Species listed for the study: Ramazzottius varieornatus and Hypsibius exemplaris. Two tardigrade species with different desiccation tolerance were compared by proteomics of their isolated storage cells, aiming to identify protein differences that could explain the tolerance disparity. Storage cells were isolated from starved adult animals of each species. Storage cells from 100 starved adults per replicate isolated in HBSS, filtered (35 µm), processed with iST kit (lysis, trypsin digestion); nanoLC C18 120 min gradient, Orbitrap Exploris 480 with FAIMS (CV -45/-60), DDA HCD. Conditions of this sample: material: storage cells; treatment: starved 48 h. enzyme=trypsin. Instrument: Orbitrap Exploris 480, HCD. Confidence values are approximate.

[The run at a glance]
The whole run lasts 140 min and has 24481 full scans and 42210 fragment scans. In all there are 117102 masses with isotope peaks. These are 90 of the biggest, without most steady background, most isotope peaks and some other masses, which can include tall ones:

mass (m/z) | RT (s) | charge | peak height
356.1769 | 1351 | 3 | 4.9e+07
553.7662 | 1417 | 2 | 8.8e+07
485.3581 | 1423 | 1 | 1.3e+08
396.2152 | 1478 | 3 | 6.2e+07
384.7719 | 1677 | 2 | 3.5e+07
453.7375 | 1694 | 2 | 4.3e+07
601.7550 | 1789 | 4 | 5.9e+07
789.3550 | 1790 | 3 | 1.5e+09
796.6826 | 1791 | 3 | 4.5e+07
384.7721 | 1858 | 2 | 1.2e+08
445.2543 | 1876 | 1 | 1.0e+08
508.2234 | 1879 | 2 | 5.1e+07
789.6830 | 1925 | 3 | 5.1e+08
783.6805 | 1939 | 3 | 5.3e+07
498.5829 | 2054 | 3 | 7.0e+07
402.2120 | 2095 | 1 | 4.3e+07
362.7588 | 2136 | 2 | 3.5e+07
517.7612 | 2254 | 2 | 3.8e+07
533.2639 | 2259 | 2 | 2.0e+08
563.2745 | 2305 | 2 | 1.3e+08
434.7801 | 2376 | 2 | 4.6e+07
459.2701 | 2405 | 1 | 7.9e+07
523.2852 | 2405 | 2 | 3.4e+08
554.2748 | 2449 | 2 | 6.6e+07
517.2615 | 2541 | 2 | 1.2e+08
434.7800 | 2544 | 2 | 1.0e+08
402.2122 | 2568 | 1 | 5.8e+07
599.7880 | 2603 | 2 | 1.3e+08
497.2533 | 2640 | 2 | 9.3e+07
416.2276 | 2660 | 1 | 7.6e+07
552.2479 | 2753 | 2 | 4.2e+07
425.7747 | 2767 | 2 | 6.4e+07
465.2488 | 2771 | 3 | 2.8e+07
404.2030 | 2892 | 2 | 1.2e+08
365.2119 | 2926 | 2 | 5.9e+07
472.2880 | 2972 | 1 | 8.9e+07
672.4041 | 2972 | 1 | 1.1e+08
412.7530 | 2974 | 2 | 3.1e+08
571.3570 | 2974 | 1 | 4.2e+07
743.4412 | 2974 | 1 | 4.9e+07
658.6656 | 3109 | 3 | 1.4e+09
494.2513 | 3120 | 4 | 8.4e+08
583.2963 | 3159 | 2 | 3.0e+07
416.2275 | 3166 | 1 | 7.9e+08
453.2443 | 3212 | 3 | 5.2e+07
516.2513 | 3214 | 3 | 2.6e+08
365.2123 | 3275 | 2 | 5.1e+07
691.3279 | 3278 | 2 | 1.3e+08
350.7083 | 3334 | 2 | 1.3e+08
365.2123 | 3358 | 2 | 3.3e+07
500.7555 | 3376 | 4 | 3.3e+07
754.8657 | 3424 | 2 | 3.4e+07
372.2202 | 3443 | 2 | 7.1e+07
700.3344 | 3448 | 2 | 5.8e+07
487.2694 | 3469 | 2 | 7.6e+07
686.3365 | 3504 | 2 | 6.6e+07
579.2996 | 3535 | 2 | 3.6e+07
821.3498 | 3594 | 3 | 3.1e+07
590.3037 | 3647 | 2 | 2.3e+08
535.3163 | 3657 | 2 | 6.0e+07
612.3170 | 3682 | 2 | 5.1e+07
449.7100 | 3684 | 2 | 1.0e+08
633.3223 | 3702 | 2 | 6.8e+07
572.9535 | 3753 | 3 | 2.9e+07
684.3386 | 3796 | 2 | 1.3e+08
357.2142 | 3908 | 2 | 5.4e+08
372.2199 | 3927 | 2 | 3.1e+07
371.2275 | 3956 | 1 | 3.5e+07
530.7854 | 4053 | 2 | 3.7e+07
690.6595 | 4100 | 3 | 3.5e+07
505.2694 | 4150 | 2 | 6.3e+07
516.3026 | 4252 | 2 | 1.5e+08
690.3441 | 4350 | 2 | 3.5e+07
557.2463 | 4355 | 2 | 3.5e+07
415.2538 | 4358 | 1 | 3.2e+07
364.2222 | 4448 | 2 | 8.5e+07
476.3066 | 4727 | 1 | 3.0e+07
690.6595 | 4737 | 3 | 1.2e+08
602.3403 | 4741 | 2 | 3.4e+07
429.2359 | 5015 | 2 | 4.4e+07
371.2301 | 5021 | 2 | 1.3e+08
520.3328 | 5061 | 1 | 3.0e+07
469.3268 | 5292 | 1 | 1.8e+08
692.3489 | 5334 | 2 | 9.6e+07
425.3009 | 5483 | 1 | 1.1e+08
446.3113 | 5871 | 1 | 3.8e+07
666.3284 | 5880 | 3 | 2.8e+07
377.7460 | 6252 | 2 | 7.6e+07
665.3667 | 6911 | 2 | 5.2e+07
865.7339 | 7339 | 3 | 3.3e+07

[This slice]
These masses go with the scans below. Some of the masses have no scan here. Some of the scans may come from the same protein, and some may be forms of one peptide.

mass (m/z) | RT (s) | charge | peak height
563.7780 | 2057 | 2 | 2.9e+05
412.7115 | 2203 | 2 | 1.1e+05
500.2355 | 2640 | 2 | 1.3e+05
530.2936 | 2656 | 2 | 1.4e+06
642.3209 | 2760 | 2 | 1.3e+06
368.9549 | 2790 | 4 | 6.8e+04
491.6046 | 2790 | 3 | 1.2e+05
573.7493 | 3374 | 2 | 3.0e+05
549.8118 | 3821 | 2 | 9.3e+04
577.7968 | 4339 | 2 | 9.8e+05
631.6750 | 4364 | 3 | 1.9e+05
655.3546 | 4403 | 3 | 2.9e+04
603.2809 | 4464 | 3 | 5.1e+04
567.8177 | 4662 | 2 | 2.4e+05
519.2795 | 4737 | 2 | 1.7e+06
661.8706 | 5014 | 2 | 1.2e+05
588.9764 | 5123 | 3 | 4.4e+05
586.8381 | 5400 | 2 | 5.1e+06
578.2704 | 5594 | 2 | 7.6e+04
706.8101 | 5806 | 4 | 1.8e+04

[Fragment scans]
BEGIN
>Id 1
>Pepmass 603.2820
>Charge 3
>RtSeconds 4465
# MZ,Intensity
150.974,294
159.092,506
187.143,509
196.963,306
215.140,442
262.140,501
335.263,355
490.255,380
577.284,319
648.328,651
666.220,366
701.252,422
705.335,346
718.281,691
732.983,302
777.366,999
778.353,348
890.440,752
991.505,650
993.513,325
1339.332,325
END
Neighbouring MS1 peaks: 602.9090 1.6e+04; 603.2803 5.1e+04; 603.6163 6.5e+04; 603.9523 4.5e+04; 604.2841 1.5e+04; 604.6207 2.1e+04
Assignment: WSTDNNVTLEASVEDK
Estimated confidence: 99%
Interpreted peaks:
262.14  y2
490.26  y4
577.28  y5
648.33  y6
777.37  y7
890.44  y8
991.51  y9
718.28  b6
701.25  b6-NH3
187.14  internal TL-CO
215.14  internal TL
159.09  Imm-W

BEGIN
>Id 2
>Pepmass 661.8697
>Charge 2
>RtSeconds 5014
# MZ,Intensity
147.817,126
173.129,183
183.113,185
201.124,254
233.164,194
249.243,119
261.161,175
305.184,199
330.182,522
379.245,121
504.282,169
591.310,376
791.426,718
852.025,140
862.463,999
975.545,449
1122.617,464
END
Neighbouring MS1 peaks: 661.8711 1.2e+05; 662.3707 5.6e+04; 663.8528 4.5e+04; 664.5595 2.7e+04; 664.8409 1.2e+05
Assignment: VTFLASLSAQTGK
Estimated confidence: 99%
Interpreted peaks:
305.18  y3
504.28  y5
591.31  y6
791.43  y8
862.46  y9
975.55  y10
1122.62  y11
201.12  b2
183.11  b2-H2O
330.18  b3-H2O
173.13  a2
233.16  internal FL-CO
261.16  internal FL

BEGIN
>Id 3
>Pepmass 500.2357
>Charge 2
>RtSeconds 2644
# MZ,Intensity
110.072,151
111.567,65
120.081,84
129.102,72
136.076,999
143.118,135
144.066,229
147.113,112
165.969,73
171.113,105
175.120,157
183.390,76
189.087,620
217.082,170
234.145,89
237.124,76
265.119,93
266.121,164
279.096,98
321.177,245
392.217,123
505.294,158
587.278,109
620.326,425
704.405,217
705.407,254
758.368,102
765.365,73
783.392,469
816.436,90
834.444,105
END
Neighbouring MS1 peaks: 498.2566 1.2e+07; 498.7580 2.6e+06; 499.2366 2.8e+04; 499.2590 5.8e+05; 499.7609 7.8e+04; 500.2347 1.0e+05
Assignment: DTYDLASSK
Estimated confidence: 99%
Interpreted peaks:
147.11  y1
234.15  y2
321.18  y3
392.22  y4
505.29  y5
620.33  y6
783.39  y7
217.08  b2
129.10  y1-H2O
189.09  a2
237.12  internal TY-CO
265.12  internal TY
279.10  internal YD
136.08  Imm-Y

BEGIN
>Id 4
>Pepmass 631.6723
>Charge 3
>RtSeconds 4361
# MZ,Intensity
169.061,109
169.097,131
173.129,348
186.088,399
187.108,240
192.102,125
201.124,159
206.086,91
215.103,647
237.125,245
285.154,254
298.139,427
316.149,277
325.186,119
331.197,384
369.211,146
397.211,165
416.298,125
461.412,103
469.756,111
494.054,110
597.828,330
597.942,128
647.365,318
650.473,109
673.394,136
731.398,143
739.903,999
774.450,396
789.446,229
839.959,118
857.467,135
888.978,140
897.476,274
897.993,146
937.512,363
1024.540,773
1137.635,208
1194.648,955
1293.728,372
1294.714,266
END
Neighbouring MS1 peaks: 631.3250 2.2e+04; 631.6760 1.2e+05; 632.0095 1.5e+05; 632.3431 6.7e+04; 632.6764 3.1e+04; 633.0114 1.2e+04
Assignment: VDTVGQVGLSYTQELRK
Estimated confidence: 99%
Interpreted peaks:
416.30  y3
673.39  y5
774.45  y6
937.51  y7
1024.54  y8
1137.64  y9
1194.65  y10
597.83  y10(2+)
1293.73  y11
647.37  y11(2+)
739.90  y13(2+)
789.45  y14(2+)
839.96  y15(2+)
897.48  y16(2+)
215.10  b2
316.15  b3
731.40  y13-NH3(2+)
298.14  b3-H2O
397.21  b4-H2O
187.11  a2
173.13  internal TV-CO
186.09  internal GQ
201.12  internal TV
285.15  internal VGQ

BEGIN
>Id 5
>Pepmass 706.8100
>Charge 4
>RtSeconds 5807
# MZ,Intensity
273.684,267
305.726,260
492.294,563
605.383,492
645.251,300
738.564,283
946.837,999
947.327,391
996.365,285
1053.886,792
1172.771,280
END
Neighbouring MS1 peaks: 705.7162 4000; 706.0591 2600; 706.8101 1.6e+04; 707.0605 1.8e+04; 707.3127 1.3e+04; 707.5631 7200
Assignment: RDSNDEDRDGEEDDEDVDILAFVR
Estimated confidence: 90%
Interpreted peaks:
492.29  y4
605.38  y5
645.25  b11(2+)
946.84  b16(2+)
996.37  b17(2+)
1053.89  b18(2+)

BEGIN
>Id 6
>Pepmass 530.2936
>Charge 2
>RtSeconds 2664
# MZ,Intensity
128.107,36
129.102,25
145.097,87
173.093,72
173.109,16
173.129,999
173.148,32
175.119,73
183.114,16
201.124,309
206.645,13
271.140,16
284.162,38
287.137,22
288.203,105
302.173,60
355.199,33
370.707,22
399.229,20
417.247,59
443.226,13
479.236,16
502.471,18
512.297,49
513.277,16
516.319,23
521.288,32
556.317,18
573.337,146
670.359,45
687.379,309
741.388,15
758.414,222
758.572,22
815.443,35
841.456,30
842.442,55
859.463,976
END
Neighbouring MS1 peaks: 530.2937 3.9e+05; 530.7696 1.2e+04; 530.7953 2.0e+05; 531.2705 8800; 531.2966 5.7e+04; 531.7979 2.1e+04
Assignment: TVTANGVEIR
Estimated confidence: 99%
Interpreted peaks:
175.12  y1
288.20  y2
417.25  y3
516.32  y4
573.34  y5
687.38  y6
758.41  y7
859.46  y8
201.12  b2
302.17  b3
399.23  y3-H2O
556.32  y5-NH3
670.36  y6-NH3
741.39  y7-NH3
370.71  y7-H2O(2+)
841.46  y8-H2O
842.44  y8-NH3
183.11  b2-H2O
284.16  b3-H2O
355.20  b4-H2O
173.13  a2
521.29  prec-H2O(2+)
145.10  internal TA-CO
173.09  internal TA
271.14  internal NGV
287.14  internal TAN

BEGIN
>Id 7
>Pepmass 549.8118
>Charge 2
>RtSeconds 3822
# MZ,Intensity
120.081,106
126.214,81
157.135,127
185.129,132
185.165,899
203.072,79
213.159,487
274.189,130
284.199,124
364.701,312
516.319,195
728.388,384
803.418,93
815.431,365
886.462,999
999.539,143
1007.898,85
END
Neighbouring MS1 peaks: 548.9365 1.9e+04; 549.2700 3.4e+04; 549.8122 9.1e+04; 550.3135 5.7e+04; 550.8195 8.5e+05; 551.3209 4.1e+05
Assignment: VLASPDLEVR
Estimated confidence: 99%
Interpreted peaks:
274.19  y2
516.32  y4
728.39  y6
364.70  y6(2+)
815.43  y7
886.46  y8
999.54  y9
213.16  b2
284.20  b3
185.17  a2
157.14  internal LA-CO
185.13  internal LA

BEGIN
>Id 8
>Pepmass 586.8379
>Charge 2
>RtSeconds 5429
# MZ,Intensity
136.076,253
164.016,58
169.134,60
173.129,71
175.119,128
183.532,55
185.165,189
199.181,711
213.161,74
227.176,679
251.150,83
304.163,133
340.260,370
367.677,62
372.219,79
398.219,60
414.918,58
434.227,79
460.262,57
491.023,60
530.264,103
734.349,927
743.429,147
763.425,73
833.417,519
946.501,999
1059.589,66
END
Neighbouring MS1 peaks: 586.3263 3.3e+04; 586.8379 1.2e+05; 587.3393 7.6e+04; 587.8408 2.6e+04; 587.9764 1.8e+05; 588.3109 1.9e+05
Assignment: IILVFGPEER
Estimated confidence: 99%
Interpreted peaks:
175.12  y1
304.16  y2
734.35  y6
367.68  y6(2+)
833.42  y7
946.50  y8
1059.59  y9
227.18  b2
340.26  b3
199.18  a2
185.17  internal LV-CO
213.16  internal LV

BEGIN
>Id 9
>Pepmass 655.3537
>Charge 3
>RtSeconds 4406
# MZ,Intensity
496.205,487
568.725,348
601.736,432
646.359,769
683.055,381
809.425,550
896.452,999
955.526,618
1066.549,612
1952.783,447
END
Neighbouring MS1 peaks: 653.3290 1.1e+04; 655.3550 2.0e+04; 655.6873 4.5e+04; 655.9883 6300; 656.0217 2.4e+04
Assignment: AKVDTVGQVGLSYTQELR
Estimated confidence: 90%
Interpreted peaks:
646.36  y5
809.43  y6
896.45  y7
1066.55  y9
955.53  b10

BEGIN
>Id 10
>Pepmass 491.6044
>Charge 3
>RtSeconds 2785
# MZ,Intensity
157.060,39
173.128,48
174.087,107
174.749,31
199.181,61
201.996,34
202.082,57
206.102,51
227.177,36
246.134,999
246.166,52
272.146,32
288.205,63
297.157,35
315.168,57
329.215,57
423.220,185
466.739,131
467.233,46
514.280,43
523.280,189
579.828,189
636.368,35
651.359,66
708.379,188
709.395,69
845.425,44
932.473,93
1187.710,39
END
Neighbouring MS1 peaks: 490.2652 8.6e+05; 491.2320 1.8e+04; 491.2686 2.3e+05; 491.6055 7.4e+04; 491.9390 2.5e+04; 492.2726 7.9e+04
Assignment: NSLLLSHGPHELR
Estimated confidence: 99%
Interpreted peaks:
288.21  y2
651.36  y5
708.38  y6
845.43  y7
423.22  y7(2+)
932.47  y8
466.74  y8(2+)
523.28  y9(2+)
579.83  y10(2+)
636.37  y11(2+)
202.08  b2
315.17  b3
514.28  y9-H2O(2+)
297.16  b3-H2O
174.09  a2
199.18  internal LL-CO
227.18  internal LL

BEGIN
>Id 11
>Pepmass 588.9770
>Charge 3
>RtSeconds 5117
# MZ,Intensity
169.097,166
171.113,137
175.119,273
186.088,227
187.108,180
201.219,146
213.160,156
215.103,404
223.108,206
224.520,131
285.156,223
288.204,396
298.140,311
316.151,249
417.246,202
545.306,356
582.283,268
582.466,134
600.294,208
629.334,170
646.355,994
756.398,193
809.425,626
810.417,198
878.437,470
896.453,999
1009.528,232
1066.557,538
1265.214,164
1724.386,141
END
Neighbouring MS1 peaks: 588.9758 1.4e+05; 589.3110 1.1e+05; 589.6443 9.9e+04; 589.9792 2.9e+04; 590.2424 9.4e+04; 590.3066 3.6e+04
Compared with scan 4, the neutral mass is about 128.09 Da lighter. Shared peaks include scan 4's b2 and b3. Moved by the same mass: that scan's y3 to 288.20 (y2 here), y5 to 545.31 (y4 here), y6 to 646.36 (y5 here), y7 to 809.43 (y6 here), y8 to 896.45 (y7 here).
Assignment: VDTVGQVGLSYTQELR
Estimated confidence: 99%
Interpreted peaks:
175.12  y1
288.20  y2
417.25  y3
545.31  y4
646.36  y5
809.43  y6
896.45  y7
1009.53  y8
1066.56  y9
215.10  b2
316.15  b3
600.29  b6
756.40  b8
629.33  y5-NH3
878.44  y7-H2O
298.14  b3-H2O
582.28  b6-H2O
187.11  a2
171.11  internal GL
186.09  internal GQ
285.16  internal VGQ

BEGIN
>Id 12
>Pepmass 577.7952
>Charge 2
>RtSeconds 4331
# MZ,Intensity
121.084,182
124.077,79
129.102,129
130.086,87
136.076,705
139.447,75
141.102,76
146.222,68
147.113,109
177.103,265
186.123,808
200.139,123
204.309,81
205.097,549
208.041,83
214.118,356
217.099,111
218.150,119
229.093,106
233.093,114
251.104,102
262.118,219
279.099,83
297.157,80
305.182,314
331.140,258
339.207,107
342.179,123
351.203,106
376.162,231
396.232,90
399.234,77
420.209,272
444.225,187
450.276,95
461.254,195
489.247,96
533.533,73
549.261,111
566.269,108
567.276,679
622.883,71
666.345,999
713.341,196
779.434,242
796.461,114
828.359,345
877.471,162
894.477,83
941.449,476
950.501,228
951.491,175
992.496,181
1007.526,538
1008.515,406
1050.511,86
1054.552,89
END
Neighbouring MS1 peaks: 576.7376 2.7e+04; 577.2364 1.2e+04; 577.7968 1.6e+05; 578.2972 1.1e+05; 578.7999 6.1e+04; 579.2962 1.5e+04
Assignment: FGGNIVFDSAK
Estimated confidence: 99%
Interpreted peaks:
147.11  y1
218.15  y2
305.18  y3
420.21  y4
567.28  y5
666.35  y6
779.43  y7
950.50  y9
1007.53  y10
205.10  b2
262.12  b3
376.16  b4
489.25  b5
129.10  y1-H2O
130.09  y1-NH3
200.14  y2-H2O
549.26  y5-H2O
177.10  a2
461.25  a5
229.09  internal GGN
342.18  internal GGNI

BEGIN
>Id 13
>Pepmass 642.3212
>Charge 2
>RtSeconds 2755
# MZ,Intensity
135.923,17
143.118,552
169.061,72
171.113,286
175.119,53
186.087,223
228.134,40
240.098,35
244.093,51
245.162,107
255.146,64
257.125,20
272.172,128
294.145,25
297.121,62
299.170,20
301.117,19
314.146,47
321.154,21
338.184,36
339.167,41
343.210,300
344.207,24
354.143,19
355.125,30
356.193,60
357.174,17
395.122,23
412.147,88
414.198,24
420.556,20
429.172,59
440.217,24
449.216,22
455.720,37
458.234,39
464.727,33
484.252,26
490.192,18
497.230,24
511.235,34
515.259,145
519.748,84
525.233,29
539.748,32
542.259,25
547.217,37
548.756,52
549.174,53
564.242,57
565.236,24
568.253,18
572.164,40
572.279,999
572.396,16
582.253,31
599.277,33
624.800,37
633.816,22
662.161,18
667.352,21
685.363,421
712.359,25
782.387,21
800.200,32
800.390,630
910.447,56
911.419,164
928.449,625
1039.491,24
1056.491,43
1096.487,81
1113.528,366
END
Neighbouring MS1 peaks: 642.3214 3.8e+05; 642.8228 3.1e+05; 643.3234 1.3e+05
Assignment: GIGQQDIGGDAPR
Estimated confidence: 99%
Interpreted peaks:
175.12  y1
272.17  y2
343.21  y3
458.23  y4
515.26  y5
572.28  y6
685.36  y7
800.39  y8
928.45  y9
464.73  y9(2+)
1113.53  y11
171.11  b2
228.13  b3
356.19  b4
484.25  b5
599.28  b6
712.36  b7
255.15  y2-NH3
667.35  y7-H2O
782.39  y8-H2O
910.45  y9-H2O
911.42  y9-NH3
455.72  y9-H2O(2+)
519.75  y10-H2O(2+)
548.76  y11-NH3(2+)
338.18  b4-H2O
339.17  b4-NH3
582.25  b6-NH3
143.12  a2
186.09  internal GQ
244.09  internal QD
257.13  internal QQ
299.17  internal IGQ
301.12  internal GGDA
314.15  internal GQQ
357.17  internal QDI
414.20  internal QDIG
429.17  internal GQQD

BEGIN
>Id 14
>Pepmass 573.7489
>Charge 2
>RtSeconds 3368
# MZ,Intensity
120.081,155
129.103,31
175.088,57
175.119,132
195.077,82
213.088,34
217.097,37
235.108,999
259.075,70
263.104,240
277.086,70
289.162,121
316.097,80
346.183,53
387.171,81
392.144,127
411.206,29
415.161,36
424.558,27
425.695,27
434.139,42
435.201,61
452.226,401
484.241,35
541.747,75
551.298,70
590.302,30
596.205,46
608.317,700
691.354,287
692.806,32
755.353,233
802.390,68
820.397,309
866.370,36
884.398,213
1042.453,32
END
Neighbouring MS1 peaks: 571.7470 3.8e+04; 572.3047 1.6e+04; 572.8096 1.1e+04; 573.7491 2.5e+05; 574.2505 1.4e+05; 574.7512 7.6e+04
Assignment: DFEM[Oxidation]GVYNR
Estimated confidence: 99%
Interpreted peaks:
175.12  y1
289.16  y2
452.23  y3
551.30  y4
608.32  y5
755.35  y6
884.40  y7
263.10  b2
392.14  b3
596.21  b5
435.20  y3-NH3
691.35  y6-CH4SO
820.40  y7-CH4SO
235.11  a2
541.75  prec-CH4SO(2+)
259.08  internal EM[Oxidation]-H2O
277.09  internal EM[Oxidation]
120.08  Imm-F

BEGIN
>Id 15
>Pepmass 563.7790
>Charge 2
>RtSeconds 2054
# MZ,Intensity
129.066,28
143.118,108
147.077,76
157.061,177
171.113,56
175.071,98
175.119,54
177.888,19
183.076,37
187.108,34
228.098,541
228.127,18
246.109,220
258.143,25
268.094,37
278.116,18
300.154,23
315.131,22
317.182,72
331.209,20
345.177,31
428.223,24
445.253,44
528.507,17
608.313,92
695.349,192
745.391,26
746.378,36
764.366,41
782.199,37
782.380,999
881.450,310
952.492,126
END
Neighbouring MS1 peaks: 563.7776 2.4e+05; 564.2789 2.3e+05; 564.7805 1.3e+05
Assignment: SSAVSSYNGVR
Estimated confidence: 99%
Interpreted peaks:
175.12  y1
331.21  y3
445.25  y4
608.31  y5
695.35  y6
782.38  y7
881.45  y8
952.49  y9
175.07  b2
246.11  b3
345.18  b4
428.22  y4-NH3
764.37  y7-H2O
157.06  b2-H2O
228.10  b3-H2O
147.08  a2
317.18  a4
143.12  internal AV-CO
171.11  internal AV
187.11  internal VS
258.14  internal SAV
278.12  internal YN

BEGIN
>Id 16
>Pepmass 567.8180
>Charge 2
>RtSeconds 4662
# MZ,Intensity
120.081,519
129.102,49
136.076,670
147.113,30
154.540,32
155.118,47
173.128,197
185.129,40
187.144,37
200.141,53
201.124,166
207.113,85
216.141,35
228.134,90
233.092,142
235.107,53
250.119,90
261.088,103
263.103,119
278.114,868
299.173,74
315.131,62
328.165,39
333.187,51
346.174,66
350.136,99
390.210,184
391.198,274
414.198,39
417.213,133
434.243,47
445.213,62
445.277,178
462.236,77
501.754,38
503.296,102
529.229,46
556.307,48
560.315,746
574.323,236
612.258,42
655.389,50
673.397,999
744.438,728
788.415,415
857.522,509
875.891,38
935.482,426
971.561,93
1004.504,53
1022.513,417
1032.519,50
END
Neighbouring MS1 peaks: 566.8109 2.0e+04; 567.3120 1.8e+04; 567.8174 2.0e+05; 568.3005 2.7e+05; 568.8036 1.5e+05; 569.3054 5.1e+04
Assignment: YNLALGLGASR
Estimated confidence: 99%
Interpreted peaks:
333.19  y3
390.21  y4
503.30  y5
560.32  y6
673.40  y7
744.44  y8
857.52  y9
971.56  y10
278.11  b2
391.20  b3
462.24  b4
655.39  y7-H2O
261.09  b2-NH3
445.21  b4-NH3
250.12  a2
434.24  a4
185.13  internal LA
200.14  internal NL-CO
228.13  internal NL
299.17  internal NLA
136.08  Imm-Y

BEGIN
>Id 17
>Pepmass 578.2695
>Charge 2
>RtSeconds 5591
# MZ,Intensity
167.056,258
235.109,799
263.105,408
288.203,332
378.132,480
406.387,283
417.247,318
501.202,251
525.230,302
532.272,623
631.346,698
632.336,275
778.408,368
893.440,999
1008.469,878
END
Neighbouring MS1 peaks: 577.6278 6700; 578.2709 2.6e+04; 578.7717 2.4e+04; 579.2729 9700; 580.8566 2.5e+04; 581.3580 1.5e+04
Assignment: FDDFVDELR
Estimated confidence: 99%
Interpreted peaks:
288.20  y2
417.25  y3
532.27  y4
631.35  y5
778.41  y6
893.44  y7
1008.47  y8
263.11  b2
378.13  b3
235.11  a2

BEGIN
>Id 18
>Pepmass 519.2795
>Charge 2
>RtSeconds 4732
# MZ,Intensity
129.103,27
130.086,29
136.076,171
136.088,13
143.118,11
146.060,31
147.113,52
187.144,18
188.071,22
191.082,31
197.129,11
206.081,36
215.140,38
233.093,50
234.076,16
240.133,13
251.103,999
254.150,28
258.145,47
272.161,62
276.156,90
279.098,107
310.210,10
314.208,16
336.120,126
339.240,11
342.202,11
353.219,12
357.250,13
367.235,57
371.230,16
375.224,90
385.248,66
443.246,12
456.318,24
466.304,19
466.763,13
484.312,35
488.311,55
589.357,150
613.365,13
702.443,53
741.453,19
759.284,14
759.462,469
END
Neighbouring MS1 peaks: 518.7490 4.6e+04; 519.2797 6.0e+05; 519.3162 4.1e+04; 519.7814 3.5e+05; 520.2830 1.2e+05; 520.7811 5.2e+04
Assignment: DYGLTLVEK
Estimated confidence: 99%
Interpreted peaks:
147.11  y1
276.16  y2
375.22  y3
488.31  y4
589.36  y5
702.44  y6
759.46  y7
279.10  b2
336.12  b3
129.10  y1-H2O
130.09  y1-NH3
258.15  y2-H2O
741.45  y7-H2O
371.23  y7-H2O(2+)
251.10  a2
187.14  internal LT-CO
197.13  internal LT-H2O
215.14  internal LT
254.15  internal GLT-H2O
272.16  internal GLT
314.21  internal TLV
342.20  internal LVE
385.25  internal GLTL
136.08  Imm-Y

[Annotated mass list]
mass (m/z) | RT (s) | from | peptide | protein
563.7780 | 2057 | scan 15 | SSAVSSYNGVR | Voltage-dependent anion-selective channel protein 2 (A0A1W0WM24)
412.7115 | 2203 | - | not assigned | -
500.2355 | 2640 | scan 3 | DTYDLASSK | Coatomer subunit beta (A0A1D1VH20)
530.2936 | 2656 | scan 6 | TVTANGVEIR | Voltage-dependent anion-selective channel protein 2 (A0A1W0WM24)
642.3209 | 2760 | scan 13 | GIGQQDIGGDAPR | Voltage-dependent anion-selective channel protein 2 (A0A1W0WM24)
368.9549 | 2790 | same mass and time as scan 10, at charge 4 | NSLLLSHGPHELR | Vitellogenin domain-containing protein (A0A1D1UL60)
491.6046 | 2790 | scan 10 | NSLLLSHGPHELR | Vitellogenin domain-containing protein (A0A1D1UL60)
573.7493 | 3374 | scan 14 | DFEM[Oxidation]GVYNR | Voltage-dependent anion-selective channel protein 2 (A0A1W0WM24)
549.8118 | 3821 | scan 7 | VLASPDLEVR | Coatomer subunit beta (A0A1D1VH20)
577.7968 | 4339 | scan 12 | FGGNIVFDSAK | Voltage-dependent anion-selective channel protein 2 (A0A1W0WM24)
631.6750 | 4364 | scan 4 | VDTVGQVGLSYTQELRK | Voltage-dependent anion-selective channel protein 2 (A0A1W0WM24)
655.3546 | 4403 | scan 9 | AKVDTVGQVGLSYTQELR | Voltage-dependent anion-selective channel protein 2 (A0A1W0WM24)
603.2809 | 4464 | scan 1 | WSTDNNVTLEASVEDK | Voltage-dependent anion-selective channel protein 2 (A0A1W0WM24)
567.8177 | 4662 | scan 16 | YNLALGLGASR | Voltage-dependent anion-selective channel protein 2 (A0A1W0WM24)
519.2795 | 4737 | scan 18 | DYGLTLVEK | Voltage-dependent anion-selective channel protein 2 (A0A1W0WM24)
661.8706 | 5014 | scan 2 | VTFLASLSAQTGK | Voltage-dependent anion-selective channel protein 2 (A0A1W0WM24)
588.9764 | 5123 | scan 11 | VDTVGQVGLSYTQELR | Voltage-dependent anion-selective channel protein 2 (A0A1W0WM24)
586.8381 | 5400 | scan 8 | IILVFGPEER | Vitellogenin domain-containing protein (A0A1D1UL60)
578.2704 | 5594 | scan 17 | FDDFVDELR | Vitellogenin domain-containing protein (A0A1D1UL60)
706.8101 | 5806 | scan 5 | RDSNDEDRDGEEDDEDVDILAFVR | Vitellogenin domain-containing protein (A0A1D1UL60)

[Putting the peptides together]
- Scans 1, 2, 4, 6, 9, 11, 12, 13, 14, 15, 16 and 18: 12 peptides of Voltage-dependent anion-selective channel protein 2 (BV898_09563, A0A1W0WM24). These scans cover residues 71-93, 106-130, 137-149, 180-201, 207-217, 229-237 and 275-293 of its 323 residues.
- Scans 3 and 7: 2 peptides of Coatomer subunit beta (RvY_09372-1, A0A1D1VH20, Ramazzottius varieornatus). These scans cover residues 329-338 and 707-715 of its 969 residues.
- Scans 5, 8, 10 and 17: 4 peptides of Vitellogenin domain-containing protein (RvY_01091-1, A0A1D1UL60, Ramazzottius varieornatus). These scans cover residues 374-382, 1147-1170, 1384-1396 and 3082-3091 of its 3233 residues.